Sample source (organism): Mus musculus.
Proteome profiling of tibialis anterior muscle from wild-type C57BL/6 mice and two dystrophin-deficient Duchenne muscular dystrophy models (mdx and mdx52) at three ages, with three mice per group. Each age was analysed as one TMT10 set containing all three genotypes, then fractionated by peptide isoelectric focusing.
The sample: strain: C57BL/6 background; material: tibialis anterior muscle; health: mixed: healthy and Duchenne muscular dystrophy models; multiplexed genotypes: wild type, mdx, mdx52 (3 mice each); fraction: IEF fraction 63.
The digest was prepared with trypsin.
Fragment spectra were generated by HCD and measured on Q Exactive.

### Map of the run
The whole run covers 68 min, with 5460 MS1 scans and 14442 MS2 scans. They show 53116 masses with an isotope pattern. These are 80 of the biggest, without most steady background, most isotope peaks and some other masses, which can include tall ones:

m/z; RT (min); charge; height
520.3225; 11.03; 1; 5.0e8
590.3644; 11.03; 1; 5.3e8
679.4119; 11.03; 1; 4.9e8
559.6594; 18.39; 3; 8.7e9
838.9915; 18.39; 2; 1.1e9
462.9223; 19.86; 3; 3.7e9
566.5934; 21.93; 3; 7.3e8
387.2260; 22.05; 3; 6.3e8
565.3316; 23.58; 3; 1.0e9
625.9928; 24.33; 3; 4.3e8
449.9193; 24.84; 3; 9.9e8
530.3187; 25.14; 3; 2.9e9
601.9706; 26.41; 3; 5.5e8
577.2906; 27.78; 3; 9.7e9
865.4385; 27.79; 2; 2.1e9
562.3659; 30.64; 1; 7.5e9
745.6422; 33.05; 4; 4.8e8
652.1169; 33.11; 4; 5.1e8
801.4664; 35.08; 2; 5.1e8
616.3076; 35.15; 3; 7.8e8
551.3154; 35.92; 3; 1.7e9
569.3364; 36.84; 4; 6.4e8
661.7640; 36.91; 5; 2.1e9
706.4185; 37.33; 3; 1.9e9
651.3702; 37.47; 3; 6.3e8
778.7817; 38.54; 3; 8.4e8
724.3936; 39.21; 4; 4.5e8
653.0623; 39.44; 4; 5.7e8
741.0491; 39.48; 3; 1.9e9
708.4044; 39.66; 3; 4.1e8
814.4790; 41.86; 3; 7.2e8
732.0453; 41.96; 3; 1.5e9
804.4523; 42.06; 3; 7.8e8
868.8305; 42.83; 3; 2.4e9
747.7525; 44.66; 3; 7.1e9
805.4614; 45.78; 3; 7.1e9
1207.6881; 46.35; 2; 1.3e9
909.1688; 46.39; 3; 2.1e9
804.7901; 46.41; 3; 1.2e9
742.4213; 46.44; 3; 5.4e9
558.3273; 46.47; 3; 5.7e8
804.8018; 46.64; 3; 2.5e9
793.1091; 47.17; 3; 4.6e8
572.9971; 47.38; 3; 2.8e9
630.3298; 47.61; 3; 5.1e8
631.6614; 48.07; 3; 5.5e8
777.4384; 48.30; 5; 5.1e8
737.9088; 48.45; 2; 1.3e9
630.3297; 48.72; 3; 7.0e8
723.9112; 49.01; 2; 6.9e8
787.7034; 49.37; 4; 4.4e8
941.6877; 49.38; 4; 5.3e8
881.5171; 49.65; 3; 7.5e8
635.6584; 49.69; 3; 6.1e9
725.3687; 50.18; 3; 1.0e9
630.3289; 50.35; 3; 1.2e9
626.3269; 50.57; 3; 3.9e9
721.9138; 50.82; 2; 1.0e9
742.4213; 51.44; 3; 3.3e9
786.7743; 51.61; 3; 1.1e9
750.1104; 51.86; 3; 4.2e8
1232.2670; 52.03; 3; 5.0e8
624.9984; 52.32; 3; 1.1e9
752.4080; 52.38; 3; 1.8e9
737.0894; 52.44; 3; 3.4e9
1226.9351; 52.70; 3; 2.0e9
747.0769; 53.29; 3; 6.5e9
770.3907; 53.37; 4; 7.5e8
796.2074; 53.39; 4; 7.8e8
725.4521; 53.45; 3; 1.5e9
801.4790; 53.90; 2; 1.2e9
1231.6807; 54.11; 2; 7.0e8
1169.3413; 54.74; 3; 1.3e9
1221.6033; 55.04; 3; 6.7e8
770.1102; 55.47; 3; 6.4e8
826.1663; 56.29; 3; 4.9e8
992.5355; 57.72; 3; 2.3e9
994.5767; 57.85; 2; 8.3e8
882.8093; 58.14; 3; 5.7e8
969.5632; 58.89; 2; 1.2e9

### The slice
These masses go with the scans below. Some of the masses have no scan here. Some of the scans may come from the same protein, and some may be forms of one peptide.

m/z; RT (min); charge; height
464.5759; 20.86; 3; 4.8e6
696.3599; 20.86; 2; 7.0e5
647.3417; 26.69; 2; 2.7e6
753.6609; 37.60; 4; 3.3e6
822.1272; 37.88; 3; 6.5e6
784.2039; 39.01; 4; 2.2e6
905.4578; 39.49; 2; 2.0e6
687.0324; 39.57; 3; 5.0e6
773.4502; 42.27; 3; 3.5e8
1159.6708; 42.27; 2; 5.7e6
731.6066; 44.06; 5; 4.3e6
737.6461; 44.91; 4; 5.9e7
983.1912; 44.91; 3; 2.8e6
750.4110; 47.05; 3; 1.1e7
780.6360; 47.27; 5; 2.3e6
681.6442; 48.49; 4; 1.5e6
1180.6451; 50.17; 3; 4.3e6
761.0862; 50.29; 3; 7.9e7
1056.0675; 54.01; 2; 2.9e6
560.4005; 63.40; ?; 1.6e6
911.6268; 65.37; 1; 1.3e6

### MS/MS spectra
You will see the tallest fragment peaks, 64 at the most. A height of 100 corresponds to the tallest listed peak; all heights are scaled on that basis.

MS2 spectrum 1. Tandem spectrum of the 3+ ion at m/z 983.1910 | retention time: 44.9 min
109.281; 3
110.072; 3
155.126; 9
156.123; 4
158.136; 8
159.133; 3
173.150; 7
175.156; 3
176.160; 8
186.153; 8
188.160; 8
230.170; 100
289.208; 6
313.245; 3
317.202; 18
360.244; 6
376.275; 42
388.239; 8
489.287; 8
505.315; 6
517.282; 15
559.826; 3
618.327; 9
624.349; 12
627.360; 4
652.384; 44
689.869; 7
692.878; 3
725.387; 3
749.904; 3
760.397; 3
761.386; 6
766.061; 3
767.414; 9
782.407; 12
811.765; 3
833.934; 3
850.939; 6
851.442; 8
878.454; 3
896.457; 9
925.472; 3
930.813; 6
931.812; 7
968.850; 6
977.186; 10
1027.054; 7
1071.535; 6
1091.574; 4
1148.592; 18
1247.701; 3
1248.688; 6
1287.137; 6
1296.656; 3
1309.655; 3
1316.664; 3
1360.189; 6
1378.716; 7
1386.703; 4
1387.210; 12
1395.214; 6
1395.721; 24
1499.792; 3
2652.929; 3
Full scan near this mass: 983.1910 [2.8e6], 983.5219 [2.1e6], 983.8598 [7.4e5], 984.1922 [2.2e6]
Interpretation: [+229.1629]-SAETE[+14.0157]K[+229.1629]EMANMK[+229.1629]EDFEK[+229.1629], probability 90%
Fragment annotation: whole tag at 230.170 | y3+ at 652.384 | y1+ at 376.275 | b14++ at 1148.592 | b1+ at 317.202 | b3+ at 517.282 | b7++ at 624.349 | b10++ at 782.407 | p-H2O+++ at 977.186 | y5+ at 896.457 | y4+ at 767.414 | b4+ at 618.327 | b2+ at 388.239 | a3+ at 489.287 | y10++ iso1 at 851.442 | b8++ at 689.869 | b8+ at 1378.716 | a1+ at 289.208 | b5+ at 761.386 | y2+ at 505.315 | y10++ at 850.939 | a2+ at 360.244 | y6++ at 627.360 | y5-H2O+ at 878.454 | b7+ at 1247.701 | b9++ at 725.387 | y8++ at 749.904 | b6++ at 559.826 | y7++ at 692.878

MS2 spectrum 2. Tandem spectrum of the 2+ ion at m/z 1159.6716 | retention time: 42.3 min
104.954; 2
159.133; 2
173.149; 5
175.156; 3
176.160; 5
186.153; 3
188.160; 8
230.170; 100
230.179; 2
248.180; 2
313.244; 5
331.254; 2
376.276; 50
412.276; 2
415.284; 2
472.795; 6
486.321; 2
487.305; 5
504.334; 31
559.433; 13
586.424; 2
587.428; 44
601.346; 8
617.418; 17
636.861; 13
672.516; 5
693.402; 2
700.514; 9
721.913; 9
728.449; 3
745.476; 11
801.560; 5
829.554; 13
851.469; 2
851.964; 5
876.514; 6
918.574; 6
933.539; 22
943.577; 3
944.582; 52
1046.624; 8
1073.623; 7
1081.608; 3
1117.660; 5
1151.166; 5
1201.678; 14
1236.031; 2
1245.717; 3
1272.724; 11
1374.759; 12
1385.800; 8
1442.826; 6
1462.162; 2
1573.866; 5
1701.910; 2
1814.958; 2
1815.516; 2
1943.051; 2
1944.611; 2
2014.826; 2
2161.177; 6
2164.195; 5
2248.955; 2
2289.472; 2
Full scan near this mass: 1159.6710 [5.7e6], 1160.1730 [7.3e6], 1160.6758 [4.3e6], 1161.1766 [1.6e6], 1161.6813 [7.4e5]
Interpretation: [+229.1629]-K[+229.1629]IEDEQALGMQLQK[+229.1629], probability 99%
Fragment annotation: whole tag at 230.170 | b4+ at 944.582 | y1+ at 376.276 | b1+ at 587.428 | y2+ at 504.334 | y6+ at 933.539 | y3+ at 617.418 | b6+ at 1201.678 | b3+ at 829.554 | b7++ at 636.861 | a1+ at 559.433 | y10+ at 1374.759 | b7+ at 1272.724 | y4+ at 745.476 | b2+ at 700.514 | b9++ at 721.913 | b8+ at 1385.800 | y7+ at 1046.624 | b5+ at 1073.623 | y5+ at 876.514 | b9+ at 1442.826 | a2+ at 672.516 | p-NH3++ at 1151.166 | y8+ at 1117.660 | b10+ at 1573.866 | a3+ at 801.560 | y2-NH3+ at 487.305 | y4-NH3+ at 728.449 | y9+ at 1245.717 | y2-H2O+ at 486.321 | b11+ at 1701.910 | b11++ at 851.469 | b13+ at 1943.051 | b8++ at 693.402

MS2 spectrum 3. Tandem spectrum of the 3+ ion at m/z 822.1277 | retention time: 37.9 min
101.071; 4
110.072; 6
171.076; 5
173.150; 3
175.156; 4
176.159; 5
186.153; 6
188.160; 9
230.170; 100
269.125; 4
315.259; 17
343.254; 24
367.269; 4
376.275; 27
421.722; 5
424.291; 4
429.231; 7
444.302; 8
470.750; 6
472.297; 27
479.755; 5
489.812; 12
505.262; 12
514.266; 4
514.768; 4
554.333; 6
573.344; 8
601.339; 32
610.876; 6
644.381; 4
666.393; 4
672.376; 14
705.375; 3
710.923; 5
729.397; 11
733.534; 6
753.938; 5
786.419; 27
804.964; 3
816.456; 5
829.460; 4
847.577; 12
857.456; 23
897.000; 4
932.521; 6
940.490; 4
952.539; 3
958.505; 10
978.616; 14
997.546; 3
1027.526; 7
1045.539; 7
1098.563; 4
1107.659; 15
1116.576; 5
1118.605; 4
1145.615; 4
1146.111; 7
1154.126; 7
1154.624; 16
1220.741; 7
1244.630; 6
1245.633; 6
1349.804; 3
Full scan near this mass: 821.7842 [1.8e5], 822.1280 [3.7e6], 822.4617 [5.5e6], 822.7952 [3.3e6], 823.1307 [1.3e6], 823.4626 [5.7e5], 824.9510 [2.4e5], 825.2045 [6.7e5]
Interpretation: [+229.1629]-LEEAGGATSAQIEMNK[+229.1629]K[+229.1629], probability 99%
Fragment annotation: whole tag at 230.170 | b3+ at 601.339 | b2+ at 472.297 | y1+ at 376.275 | b6+ at 786.419 | b1+ at 343.254 | b7+ at 857.456 | a1+ at 315.259 | y5+ at 1107.659 | b4+ at 672.376 | y4+ at 978.616 | y3+ at 847.577 | y4++ at 489.812 | b5+ at 729.397 | b8+ at 958.505 | a3+ at 573.344 | a2+ at 444.302 | b9+ at 1045.539 | b9-H2O+ at 1027.526 | y6+ at 1220.741 | y14++ at 932.521 | y2+ at 733.534 | b11+ iso1 at 1245.633 | y5++ at 554.333 | y6++ at 610.876 | b11+ at 1244.630 | p-NH3+++ at 816.456 | b10+ at 1116.576 | y9++ at 753.938 | y3++ at 424.291 | a7+ at 829.460 | y13++ at 897.000 | Imm-Q at 101.071 | b10-H2O+ at 1098.563 | b8-H2O+ at 940.490 | y2++ at 367.269 | y7-NH3++ at 666.393 | a4+ at 644.381

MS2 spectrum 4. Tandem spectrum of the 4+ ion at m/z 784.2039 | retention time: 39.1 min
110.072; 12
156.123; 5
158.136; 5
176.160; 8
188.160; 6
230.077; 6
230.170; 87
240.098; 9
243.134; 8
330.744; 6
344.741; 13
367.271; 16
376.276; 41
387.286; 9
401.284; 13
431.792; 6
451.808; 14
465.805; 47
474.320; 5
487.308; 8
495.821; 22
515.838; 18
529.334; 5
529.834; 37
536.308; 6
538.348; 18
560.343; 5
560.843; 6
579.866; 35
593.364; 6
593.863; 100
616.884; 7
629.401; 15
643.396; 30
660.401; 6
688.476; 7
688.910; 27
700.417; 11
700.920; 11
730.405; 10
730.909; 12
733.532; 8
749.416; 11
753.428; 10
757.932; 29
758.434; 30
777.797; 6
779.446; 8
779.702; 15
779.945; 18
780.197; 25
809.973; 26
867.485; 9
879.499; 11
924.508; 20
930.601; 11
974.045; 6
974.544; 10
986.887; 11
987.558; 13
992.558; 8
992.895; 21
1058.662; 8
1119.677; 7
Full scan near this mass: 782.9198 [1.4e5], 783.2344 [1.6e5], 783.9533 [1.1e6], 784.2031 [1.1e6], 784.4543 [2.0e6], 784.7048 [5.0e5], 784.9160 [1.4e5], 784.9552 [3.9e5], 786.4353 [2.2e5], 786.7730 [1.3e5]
Interpretation: [+229.1629]-TK[+229.1629]LEQQVDDLEGSLEQEK[+229.1629]K[+229.1629], probability 99%
Fragment annotation: b6++ at 593.863 | whole tag at 230.170 | b4++ at 465.805 | y1+ at 376.276 | b5++ at 529.834 | b7++ at 643.396 | y8++ at 688.910 | y10++ at 809.973 | p-NH3++++ iso1 at 780.197 | y4++ at 495.821 | p-NH3++++ at 779.945 | y2++ at 367.271 | p-H2O++++ at 779.702 | b3++ at 401.284 | b2++ at 344.741 | b9-H2O++ at 749.416 | b4+ at 930.601 | y9++ at 753.428 | y13++ at 974.544 | y11++ at 867.485 | b5+ at 1058.662 | y2+ at 733.532 | y4-NH3++ at 487.308 | internal LE at 243.134 | b2+ at 688.476 | y6++ at 616.884 | y5+ at 1119.677 | y3++ at 431.792 | y5++ iso1 at 560.843 | y7++ at 660.401 | y5++ at 560.343

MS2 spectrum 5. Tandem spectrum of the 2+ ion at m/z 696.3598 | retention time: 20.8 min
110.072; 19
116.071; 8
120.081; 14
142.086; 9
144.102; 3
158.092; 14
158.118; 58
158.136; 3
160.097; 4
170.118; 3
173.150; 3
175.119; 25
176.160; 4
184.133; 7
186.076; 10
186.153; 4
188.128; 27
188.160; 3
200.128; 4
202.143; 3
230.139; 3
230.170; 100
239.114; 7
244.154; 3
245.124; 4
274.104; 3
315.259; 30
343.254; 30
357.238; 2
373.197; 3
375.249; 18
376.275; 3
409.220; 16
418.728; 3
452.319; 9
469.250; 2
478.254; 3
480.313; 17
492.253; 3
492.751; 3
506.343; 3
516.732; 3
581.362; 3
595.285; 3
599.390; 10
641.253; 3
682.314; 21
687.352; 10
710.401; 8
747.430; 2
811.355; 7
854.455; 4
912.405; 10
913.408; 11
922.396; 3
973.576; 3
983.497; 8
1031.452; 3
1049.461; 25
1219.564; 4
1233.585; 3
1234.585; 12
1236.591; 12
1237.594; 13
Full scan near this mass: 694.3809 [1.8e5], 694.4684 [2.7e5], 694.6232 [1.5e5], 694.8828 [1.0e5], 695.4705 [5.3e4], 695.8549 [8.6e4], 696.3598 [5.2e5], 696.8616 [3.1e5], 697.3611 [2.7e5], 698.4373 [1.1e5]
Interpretation: [+229.1629]-LHTESGEFSR, probability 99%
Fragment annotation: whole tag at 230.170 | a1+ at 315.259 | b1+ at 343.254 | y1+ at 175.119 | y9+ at 1049.461 | y6+ at 682.314 | Imm-H at 110.072 | b2+ at 480.313 | y3+ at 409.220 | y1-NH3+ at 158.092 | Imm-F at 120.081 | y8+ iso1 at 913.408 | y8+ at 912.405 | p-H2O++ at 687.352 | a2+ at 452.319 | b7+ at 983.497 | b4+ at 710.401 | y7+ at 811.355 | internal HT at 239.114 | y2-NH3+ at 245.124 | b6+ at 854.455 | internal ESG at 274.104 | b6-H2O++ at 418.728 | b7++ iso1 at 492.751 | b7++ at 492.253 | b3+ at 581.362 | y5+ at 595.285 | y9-H2O+ at 1031.452

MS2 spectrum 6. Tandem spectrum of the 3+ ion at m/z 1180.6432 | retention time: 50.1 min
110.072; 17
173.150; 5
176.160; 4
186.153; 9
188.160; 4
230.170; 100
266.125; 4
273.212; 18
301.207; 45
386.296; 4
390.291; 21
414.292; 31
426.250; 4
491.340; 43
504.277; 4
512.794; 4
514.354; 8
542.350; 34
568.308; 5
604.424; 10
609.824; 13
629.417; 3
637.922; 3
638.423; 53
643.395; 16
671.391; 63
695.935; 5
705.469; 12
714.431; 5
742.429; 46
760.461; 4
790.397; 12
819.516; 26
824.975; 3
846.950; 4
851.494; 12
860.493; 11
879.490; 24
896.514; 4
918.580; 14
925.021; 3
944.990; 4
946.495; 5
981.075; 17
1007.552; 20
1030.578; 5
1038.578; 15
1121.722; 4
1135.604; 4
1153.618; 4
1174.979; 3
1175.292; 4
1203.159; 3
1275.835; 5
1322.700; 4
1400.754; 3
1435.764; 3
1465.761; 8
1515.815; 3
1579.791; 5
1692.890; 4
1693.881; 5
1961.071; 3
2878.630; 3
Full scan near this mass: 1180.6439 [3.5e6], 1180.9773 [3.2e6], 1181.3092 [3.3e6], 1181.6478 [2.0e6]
Interpretation: unassigned

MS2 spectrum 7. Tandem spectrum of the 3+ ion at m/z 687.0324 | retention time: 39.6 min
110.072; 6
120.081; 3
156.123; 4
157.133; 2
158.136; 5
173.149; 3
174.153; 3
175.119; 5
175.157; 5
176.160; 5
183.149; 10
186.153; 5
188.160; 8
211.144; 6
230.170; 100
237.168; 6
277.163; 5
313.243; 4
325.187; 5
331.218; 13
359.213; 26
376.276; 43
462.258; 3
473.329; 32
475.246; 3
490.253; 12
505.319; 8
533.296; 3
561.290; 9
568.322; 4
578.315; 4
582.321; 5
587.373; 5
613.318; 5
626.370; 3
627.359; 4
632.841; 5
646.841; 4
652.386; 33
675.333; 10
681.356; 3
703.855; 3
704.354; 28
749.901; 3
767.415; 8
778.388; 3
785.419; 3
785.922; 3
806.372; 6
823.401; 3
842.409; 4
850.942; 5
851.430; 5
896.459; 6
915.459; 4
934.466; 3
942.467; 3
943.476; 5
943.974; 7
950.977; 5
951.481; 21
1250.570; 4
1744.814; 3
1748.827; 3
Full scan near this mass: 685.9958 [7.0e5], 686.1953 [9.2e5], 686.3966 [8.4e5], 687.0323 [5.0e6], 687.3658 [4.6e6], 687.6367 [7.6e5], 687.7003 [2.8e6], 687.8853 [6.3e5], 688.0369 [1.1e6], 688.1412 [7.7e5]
Against scan 1, this peptide measures about 888.48 Da lighter. The peaks in common include that scan's y1+, y2+, y3+, y4+, y5+, y6++, y8++ and y10++. Shifted by that mass, divided by the ion's charge: scan 1's b14++ to 704.354 (b8++ here).
Interpretation: [+229.1629]-EMANMK[+229.1629]EDFEK[+229.1629], probability 99%
Fragment annotation: whole tag at 230.170 | y1+ at 376.276 | y3+ at 652.386 | b8++ at 704.354 | b1+ at 359.213 | a1+ at 331.218 | b2+ at 490.253 | b4+ at 675.333 | b3+ at 561.290 | y4+ at 767.415 | y2+ at 505.319 | b5+ at 806.372 | y5+ at 896.459 | b6++ at 582.321 | y10++ at 850.942 | b7++ at 646.841 | y6++ at 627.359 | b10++ at 842.409 | p-NH3+++ at 681.356 | Imm-F at 120.081 | y8++ at 749.901 | y9++ iso1 at 785.922 | a2+ at 462.258 | a3+ at 533.296 | y9++ at 785.419

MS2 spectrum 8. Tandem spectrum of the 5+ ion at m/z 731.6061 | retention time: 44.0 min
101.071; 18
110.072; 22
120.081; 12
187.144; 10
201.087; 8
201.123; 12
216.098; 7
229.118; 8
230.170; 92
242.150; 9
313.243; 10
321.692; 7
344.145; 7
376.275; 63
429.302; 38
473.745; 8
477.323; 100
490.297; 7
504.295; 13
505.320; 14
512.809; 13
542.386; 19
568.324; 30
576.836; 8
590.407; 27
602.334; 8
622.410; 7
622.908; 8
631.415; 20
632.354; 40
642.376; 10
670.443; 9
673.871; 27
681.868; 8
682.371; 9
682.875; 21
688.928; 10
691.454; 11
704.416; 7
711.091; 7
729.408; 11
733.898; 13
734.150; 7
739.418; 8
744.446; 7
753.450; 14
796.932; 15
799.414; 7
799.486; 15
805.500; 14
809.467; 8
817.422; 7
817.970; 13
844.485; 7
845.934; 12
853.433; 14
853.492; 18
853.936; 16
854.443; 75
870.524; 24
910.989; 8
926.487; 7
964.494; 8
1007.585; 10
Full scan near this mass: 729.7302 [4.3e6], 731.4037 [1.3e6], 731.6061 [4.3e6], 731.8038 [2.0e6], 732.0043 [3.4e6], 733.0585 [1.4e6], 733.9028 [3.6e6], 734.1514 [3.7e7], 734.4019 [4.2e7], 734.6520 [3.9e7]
Interpretation: K[+229.1629]ALQEAHQQTLDDLQAEEDK[+229.1629]VNTLTK[+229.1629], probability 98%
Fragment annotation: y2+ at 477.323 | whole tag at 230.170 | b13++ at 854.443 | y1+ at 376.275 | b9++ at 632.354 | b2+ at 429.302 | b8++ at 568.324 | y3+ at 590.407 | b10-H2O++ at 673.871 | b6+ at 870.524 | Imm-H at 110.072 | b10++ at 682.875 | y7++ at 631.415 | b3+ at 542.386 | Imm-Q at 101.071 | y11++ at 853.492 | b12++ at 796.932 | b5+ at 799.486 | y5+ at 805.500 | y9++ at 753.450 | b7++ at 504.295 | y10++ at 817.970 | internal LD-CO at 201.123 | b13-NH3++ at 845.934 | y4+ at 691.454 | b7+ at 1007.585 | y8++ at 688.928 | internal LQ at 242.150 | b4+ at 670.443 | b11++ at 739.418 | internal EDK[+229.1629] at 602.334 | b14++ at 910.989 | internal EA at 201.087 | internal LD at 229.118 | y7-NH3++ at 622.908 | internal LDD at 344.145 | y11-H2O++ at 844.485 | y7-H2O++ at 622.410 | internal NT at 216.098 | y9-H2O++ at 744.446

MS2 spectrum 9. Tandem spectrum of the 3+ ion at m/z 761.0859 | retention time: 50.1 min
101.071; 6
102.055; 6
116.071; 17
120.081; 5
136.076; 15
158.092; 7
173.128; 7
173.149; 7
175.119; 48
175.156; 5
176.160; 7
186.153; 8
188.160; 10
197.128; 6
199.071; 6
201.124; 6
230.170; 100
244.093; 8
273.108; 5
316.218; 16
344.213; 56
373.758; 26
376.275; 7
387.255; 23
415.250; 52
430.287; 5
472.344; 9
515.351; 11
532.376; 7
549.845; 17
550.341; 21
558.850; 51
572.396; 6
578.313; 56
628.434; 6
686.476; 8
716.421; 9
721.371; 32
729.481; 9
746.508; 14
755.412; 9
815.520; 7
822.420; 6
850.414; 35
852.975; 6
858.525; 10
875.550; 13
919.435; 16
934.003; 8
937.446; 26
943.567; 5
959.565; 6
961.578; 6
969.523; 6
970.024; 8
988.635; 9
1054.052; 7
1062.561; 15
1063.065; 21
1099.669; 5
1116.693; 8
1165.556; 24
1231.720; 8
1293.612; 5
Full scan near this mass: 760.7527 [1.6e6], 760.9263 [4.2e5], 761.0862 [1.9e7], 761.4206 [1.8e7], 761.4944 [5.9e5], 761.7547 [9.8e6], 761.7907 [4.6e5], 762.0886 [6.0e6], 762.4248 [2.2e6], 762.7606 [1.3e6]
Interpretation: [+229.1629]-NAYE[+14.0157]ESLDQLETLK[+229.1629]R, probability 90%
Fragment annotation: whole tag at 230.170 | b1+ at 344.213 | b3+ at 578.313 | b2+ at 415.250 | y7++ at 558.850 | y1+ at 175.119 | b5+ at 850.414 | b4+ at 721.371 | y4++ at 373.758 | b6+ at 937.446 | b8+ at 1165.556 | a2+ at 387.255 | y7-NH3++ at 550.341 | y7-H2O++ at 549.845 | b6-H2O+ at 919.435 | a1+ at 316.218 | Imm-Y at 136.076 | y4+ at 746.508 | y5+ at 875.550 | y2-NH3+ at 515.351 | y5-NH3+ at 858.525 | y4-NH3+ at 729.481 | y10++ at 716.421 | y6+ at 988.635 | p-NH3+++ at 755.412 | internal DQ at 244.093 | y7+ at 1116.693 | y13++ at 934.003 | y14++ iso1 at 970.024 | y8+ at 1231.720 | y1-NH3+ at 158.092 | internal SL-CO at 173.128 | y2+ at 532.376 | internal SL at 201.124 | Imm-E at 102.055 | Imm-Q at 101.071 | internal TLK[+229.1629] at 572.396 | y14++ at 969.523 | y3-NH3+ at 628.434 | a5+ at 822.420 | y7-NH3+ at 1099.669 | internal E[+14.0157]E at 273.108 | b9+ at 1293.612

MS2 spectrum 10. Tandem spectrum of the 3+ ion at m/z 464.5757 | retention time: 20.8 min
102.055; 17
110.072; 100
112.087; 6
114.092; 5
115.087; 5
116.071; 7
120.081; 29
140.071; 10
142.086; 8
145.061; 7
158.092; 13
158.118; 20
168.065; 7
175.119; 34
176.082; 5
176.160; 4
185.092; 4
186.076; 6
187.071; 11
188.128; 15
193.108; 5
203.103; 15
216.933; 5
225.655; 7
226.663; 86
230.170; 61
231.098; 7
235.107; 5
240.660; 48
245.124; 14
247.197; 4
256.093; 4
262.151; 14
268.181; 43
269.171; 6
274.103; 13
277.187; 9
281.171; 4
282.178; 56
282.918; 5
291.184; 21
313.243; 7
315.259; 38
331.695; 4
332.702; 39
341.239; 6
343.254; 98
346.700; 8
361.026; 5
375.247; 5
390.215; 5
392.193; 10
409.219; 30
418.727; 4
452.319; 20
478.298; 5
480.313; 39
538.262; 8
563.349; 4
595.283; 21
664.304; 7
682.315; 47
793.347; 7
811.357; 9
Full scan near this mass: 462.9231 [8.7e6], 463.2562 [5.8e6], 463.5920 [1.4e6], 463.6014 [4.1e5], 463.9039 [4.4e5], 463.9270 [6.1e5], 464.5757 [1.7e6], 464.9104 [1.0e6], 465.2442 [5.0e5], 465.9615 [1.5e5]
The same neutral mass as scan 5, in a different charge state and at about the same time. The peaks in common include scan 5's b1+, b2+, y1+, y3+, y5+, y6+ and y7+.
Interpretation: [+229.1629]-LHTESGEFSR, probability 99%
Fragment annotation: Imm-H at 110.072 | b1+ at 343.254 | whole tag at 230.170 | b3-H2O++ at 282.178 | b2++ at 240.660 | y6+ at 682.315 | b2+ at 480.313 | a1+ at 315.259 | y1+ at 175.119 | y3+ at 409.219 | Imm-F at 120.081 | b3++ at 291.184 | y5+ at 595.283 | a2+ at 452.319 | Imm-E at 102.055 | internal TE-CO at 203.103 | y2-NH3+ at 245.124 | y2+ at 262.151 | y1-NH3+ at 158.092 | internal ESG at 274.103 | internal GE at 187.071 | y3-NH3+ at 392.193 | y7+ at 811.357 | b4-H2O++ at 346.700 | y4+ at 538.262 | y6-H2O+ at 664.304 | y7-H2O+ at 793.347 | internal SG at 145.061 | internal TE at 231.098 | Imm-R-NH3 at 112.087 | internal FS at 235.107 | b5-H2O++ at 390.215 | b3-H2O+ at 563.349 | internal ESG-H2O at 256.093 | b6-H2O++ at 418.727

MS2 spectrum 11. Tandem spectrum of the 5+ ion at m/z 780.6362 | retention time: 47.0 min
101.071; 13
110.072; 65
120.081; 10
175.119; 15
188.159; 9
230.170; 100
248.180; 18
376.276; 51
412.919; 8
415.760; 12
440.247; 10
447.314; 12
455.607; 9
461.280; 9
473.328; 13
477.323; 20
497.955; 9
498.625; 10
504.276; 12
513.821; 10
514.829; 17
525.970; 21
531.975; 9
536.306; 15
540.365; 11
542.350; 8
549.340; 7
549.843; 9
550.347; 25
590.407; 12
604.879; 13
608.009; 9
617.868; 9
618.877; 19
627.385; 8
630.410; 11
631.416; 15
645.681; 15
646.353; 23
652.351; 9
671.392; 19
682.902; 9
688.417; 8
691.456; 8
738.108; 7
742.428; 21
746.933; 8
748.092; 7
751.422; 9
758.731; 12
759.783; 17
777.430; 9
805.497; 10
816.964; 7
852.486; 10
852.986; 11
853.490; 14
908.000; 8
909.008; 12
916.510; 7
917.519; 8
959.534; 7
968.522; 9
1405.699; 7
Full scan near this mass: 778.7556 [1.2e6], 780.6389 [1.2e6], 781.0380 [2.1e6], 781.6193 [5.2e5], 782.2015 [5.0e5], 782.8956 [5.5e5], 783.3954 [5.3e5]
Interpretation: no peptide assigned

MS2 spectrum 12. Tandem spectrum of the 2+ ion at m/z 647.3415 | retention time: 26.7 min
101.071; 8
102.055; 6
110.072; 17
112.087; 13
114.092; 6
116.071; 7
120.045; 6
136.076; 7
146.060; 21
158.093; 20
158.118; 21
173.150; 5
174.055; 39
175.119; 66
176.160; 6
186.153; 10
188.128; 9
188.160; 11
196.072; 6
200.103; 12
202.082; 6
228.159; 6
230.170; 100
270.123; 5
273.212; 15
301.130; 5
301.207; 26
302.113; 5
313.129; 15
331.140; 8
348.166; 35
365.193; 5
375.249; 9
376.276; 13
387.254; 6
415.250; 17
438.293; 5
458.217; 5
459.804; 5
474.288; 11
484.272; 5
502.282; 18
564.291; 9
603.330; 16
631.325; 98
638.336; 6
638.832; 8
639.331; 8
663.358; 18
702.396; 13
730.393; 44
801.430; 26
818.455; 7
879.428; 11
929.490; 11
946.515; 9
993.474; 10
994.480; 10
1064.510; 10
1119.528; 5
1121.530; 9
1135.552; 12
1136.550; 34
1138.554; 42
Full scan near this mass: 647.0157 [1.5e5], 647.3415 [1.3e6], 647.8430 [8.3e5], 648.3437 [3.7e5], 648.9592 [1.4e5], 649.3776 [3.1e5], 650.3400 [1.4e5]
Interpretation: [+229.1629]-ANSEVAQW[+3.9949]R, probability 90%
Fragment annotation: whole tag at 230.170 | b4+ at 631.325 | y1+ at 175.119 | b5+ at 730.393 | y2-NH3+ at 348.166 | b6+ at 801.430 | b1+ at 301.207 | y1-NH3+ at 158.093 | y5+ at 663.358 | b3+ at 502.282 | b2+ at 415.250 | a4+ at 603.330 | a1+ at 273.212 | Imm-R-NH3 at 112.087 | a5+ at 702.396 | internal AQ at 200.103 | y7+ at 879.428 | b7+ at 929.490 | a3+ at 474.288 | y8+ iso1 at 994.480 | y8+ at 993.474 | y4+ at 564.291 | Imm-Q at 101.071 | p-NH3++ iso1 at 639.331 | p-NH3++ at 638.832 | a2+ at 387.254 | p-H2O++ at 638.336 | Imm-E at 102.055 | internal NS at 202.082 | y2+ at 365.193 | b3-H2O+ at 484.272

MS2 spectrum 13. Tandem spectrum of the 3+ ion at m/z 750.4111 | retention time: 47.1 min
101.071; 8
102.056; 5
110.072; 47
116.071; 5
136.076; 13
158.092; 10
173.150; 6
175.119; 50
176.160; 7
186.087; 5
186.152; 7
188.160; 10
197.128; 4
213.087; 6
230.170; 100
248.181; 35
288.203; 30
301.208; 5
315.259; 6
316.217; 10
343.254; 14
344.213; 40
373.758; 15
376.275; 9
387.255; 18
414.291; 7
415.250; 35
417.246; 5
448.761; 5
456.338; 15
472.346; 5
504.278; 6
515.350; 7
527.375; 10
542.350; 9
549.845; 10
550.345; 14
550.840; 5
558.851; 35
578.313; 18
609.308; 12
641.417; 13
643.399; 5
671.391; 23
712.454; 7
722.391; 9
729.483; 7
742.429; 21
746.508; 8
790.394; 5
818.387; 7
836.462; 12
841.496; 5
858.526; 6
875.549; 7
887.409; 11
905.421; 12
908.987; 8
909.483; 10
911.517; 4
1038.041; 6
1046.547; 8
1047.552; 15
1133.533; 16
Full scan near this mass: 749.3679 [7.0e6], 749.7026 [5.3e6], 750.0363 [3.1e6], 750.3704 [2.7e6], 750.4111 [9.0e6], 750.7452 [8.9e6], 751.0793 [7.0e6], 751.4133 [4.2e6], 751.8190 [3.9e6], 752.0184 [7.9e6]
Interpretation: [+229.1629]-NAYE[-18.0106]ESLDQLETLK[+229.1629]R, probability 40%; else [+229.1629]-NAYEE[-18.0106]SLDQLETLK[+229.1629]R, probability 40%; else [+229.1629]-NAYEES[-18.0106]LDQLETLK[+229.1629]R, probability 5%
Fragment annotation for the leading candidate: whole tag at 230.170 | y1+ at 175.119 | b1+ at 344.213 | b2+ at 415.250 | y7++ at 558.851 | a2+ at 387.255 | b3+ at 578.313 | b8+ at 1133.533 | y4++ at 373.758 | Imm-Y at 136.076 | y12++ at 836.462 | b6+ at 905.421 | b6-H2O+ at 887.409 | y7-H2O++ at 549.845 | y13-NH3++ at 909.483 | a1+ at 316.217 | y1-NH3+ at 158.092 | y13-H2O++ at 908.987 | y4+ at 746.508 | Imm-Q at 101.071 | b5+ at 818.387 | y2-NH3+ at 515.350 | y5+ at 875.549 | y4-NH3+ at 729.483 | y5-NH3+ at 858.526 | Imm-E at 102.056 | a5+ at 790.394

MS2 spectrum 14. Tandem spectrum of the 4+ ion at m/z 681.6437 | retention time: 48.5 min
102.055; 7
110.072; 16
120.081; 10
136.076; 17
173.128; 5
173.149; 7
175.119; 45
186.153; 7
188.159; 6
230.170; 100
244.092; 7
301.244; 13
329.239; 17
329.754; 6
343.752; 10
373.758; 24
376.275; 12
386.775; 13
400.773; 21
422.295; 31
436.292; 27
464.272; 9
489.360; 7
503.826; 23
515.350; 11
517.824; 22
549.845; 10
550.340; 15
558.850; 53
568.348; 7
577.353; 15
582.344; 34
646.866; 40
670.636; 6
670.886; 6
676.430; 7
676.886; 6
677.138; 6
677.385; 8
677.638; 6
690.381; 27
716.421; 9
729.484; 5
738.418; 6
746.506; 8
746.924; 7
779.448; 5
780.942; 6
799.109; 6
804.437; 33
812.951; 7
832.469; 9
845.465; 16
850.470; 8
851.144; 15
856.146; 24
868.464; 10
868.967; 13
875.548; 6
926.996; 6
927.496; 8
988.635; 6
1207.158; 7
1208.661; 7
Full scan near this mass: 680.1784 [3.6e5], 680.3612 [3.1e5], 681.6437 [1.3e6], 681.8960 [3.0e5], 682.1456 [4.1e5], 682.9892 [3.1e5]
Against scan 9, the neutral mass is about 442.31 Da heavier. The peaks in common include scan 9's y1+, y4+, y4++, y5+, y6+, y7++ and y10++.
Interpretation: [+229.1629]-VK[+229.1629]NAYEESLDQLETLK[+229.1629]R, probability 99%
Fragment annotation: whole tag at 230.170 | y7++ at 558.850 | y1+ at 175.119 | b7++ at 646.866 | b6++ at 582.344 | b10++ at 804.437 | b4++ at 436.292 | b8++ at 690.381 | y4++ at 373.758 | b5++ at 517.824 | b3++ at 400.773 | b1+ at 329.239 | Imm-Y at 136.076 | y12++ at 845.465 | y7-NH3++ at 550.340 | a1+ at 301.244 | b11++ iso1 at 868.967 | y2-NH3+ at 515.350 | y7-H2O++ at 549.845 | b11++ at 868.464 | b2++ at 343.752 | y10++ at 716.421 | y13++ iso1 at 927.496 | p-NH3++++ at 677.385 | y4+ at 746.506 | b9++ at 746.924 | Imm-E at 102.055 | internal DQ at 244.092 | y11++ at 780.942 | p-NH3++++ iso1 at 677.638 | y13++ at 926.996 | y5+ at 875.548 | p-H2O++++ at 677.138 | y16+++ at 799.109 | y6+ at 988.635 | y4-NH3+ at 729.484

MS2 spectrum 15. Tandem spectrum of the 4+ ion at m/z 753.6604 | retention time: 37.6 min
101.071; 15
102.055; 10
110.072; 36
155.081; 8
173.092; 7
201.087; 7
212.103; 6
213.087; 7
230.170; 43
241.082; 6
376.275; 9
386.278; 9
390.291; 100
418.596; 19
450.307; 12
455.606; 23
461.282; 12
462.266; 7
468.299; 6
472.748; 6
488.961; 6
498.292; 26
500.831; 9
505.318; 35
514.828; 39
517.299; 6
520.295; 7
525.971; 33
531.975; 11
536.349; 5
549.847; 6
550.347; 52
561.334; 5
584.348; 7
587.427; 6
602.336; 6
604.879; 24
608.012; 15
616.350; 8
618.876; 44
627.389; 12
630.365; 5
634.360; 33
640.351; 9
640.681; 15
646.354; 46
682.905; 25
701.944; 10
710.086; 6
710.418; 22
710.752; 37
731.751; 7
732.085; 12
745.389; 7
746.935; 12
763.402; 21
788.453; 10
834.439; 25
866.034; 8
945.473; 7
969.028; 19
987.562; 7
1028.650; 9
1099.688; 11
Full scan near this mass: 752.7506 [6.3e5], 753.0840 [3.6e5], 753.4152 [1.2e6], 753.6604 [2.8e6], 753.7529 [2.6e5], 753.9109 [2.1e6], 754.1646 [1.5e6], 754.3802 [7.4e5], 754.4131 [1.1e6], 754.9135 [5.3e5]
Interpretation: unknown

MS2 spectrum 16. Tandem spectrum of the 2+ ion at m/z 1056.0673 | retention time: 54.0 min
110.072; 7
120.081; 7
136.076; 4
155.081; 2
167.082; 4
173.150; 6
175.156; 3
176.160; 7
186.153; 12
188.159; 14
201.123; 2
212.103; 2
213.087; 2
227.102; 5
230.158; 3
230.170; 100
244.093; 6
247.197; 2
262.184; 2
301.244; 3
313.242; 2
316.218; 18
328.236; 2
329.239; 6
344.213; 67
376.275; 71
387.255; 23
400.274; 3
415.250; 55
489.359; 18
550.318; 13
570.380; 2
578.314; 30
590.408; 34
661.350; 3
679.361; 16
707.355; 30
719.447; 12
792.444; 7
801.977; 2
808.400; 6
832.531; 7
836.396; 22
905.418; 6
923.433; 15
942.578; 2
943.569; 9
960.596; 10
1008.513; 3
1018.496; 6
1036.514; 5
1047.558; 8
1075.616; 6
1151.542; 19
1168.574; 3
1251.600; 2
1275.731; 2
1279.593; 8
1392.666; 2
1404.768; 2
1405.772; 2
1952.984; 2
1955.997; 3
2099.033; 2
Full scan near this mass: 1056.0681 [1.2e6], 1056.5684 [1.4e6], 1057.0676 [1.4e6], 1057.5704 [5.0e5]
Compared with scan 9, the neutral mass is about 170.12 Da lighter. Recurring here: that scan's b1+, b2+ and b3+.
Interpretation: [+229.1629]-NAYEESLDQLETLK[+229.1629], probability 99%
Fragment annotation: whole tag at 230.170 | y1+ at 376.275 | b1+ at 344.213 | b2+ at 415.250 | y3+ at 590.408 | b3+ at 578.314 | b4+ at 707.355 | a2+ at 387.255 | b5+ at 836.396 | b8+ at 1151.542 | y2+ at 489.359 | a1+ at 316.218 | a4+ at 679.361 | b6+ at 923.433 | a3+ at 550.318 | y4+ at 719.447 | y6+ at 960.596 | y6-NH3+ at 943.569 | b9+ at 1279.593 | p-NH3++ at 1047.558 | y5+ at 832.531 | b6-H2O+ at 905.418 | a5+ at 808.400 | internal DQ at 244.093 | y7+ at 1075.616 | b7-H2O+ at 1018.496 | b7+ at 1036.514 | Imm-Y at 136.076 | a7+ at 1008.513 | y10+ iso1 at 1405.772 | y9+ at 1275.731 | internal SL at 201.123 | y10+ at 1404.768 | y6-H2O+ at 942.578 | a9+ at 1251.600

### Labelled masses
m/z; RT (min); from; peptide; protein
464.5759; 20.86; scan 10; [+229.1629]-LHTESGEFSR; Myh4
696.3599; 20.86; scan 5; [+229.1629]-LHTESGEFSR; Myh4
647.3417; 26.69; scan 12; [+229.1629]-ANSEVAQW[+3.9949]R; Myh4 (or a close relative)
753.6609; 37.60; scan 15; unassigned; -
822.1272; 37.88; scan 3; [+229.1629]-LEEAGGATSAQIEMNK[+229.1629]K[+229.1629]; Myh4 (or a close relative)
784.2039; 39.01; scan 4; [+229.1629]-TK[+229.1629]LEQQVDDLEGSLEQEK[+229.1629]K[+229.1629]; Myh4 (or a close relative)
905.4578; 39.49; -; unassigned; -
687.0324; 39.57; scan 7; [+229.1629]-EMANMK[+229.1629]EDFEK[+229.1629]; Myh4
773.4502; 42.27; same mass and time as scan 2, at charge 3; [+229.1629]-K[+229.1629]IEDEQALGMQLQK[+229.1629]; Myh4 (or a close relative)
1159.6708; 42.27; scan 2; [+229.1629]-K[+229.1629]IEDEQALGMQLQK[+229.1629]; Myh4 (or a close relative)
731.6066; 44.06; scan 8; K[+229.1629]ALQEAHQQTLDDLQAEEDK[+229.1629]VNTLTK[+229.1629]; Myh4 (or a close relative)
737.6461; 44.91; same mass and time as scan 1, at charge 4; [+229.1629]-SAETE[+14.0157]K[+229.1629]EMANMK[+229.1629]EDFEK[+229.1629]; Myh4
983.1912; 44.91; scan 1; [+229.1629]-SAETE[+14.0157]K[+229.1629]EMANMK[+229.1629]EDFEK[+229.1629]; Myh4
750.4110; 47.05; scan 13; [+229.1629]-NAYE[-18.0106]ESLDQLETLK[+229.1629]R (site uncertain); Myh4 (or a close relative)
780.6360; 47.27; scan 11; unassigned; -
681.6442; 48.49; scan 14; [+229.1629]-VK[+229.1629]NAYEESLDQLETLK[+229.1629]R; Myh4
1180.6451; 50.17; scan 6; unassigned; -
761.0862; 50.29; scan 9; [+229.1629]-NAYE[+14.0157]ESLDQLETLK[+229.1629]R; Myh4 (or a close relative)
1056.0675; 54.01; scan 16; [+229.1629]-NAYEESLDQLETLK[+229.1629]; Myh4 (or a close relative)
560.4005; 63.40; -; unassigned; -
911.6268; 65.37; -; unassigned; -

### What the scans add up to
- Scans 1, 2, 3, 4, 5, 7, 8, 9, 10, 12, 13, 14 and 16: 11 peptides of Myosin-4 (Myh4, Q5SX39). These scans cover residues 846-862, 1001-1026, 1029-1047, 1097-1110, 1154-1170, 1284-1293, 1368-1376 and 1488-1504 of its 1939 residues. 7 of the peptides could also come from a close relative.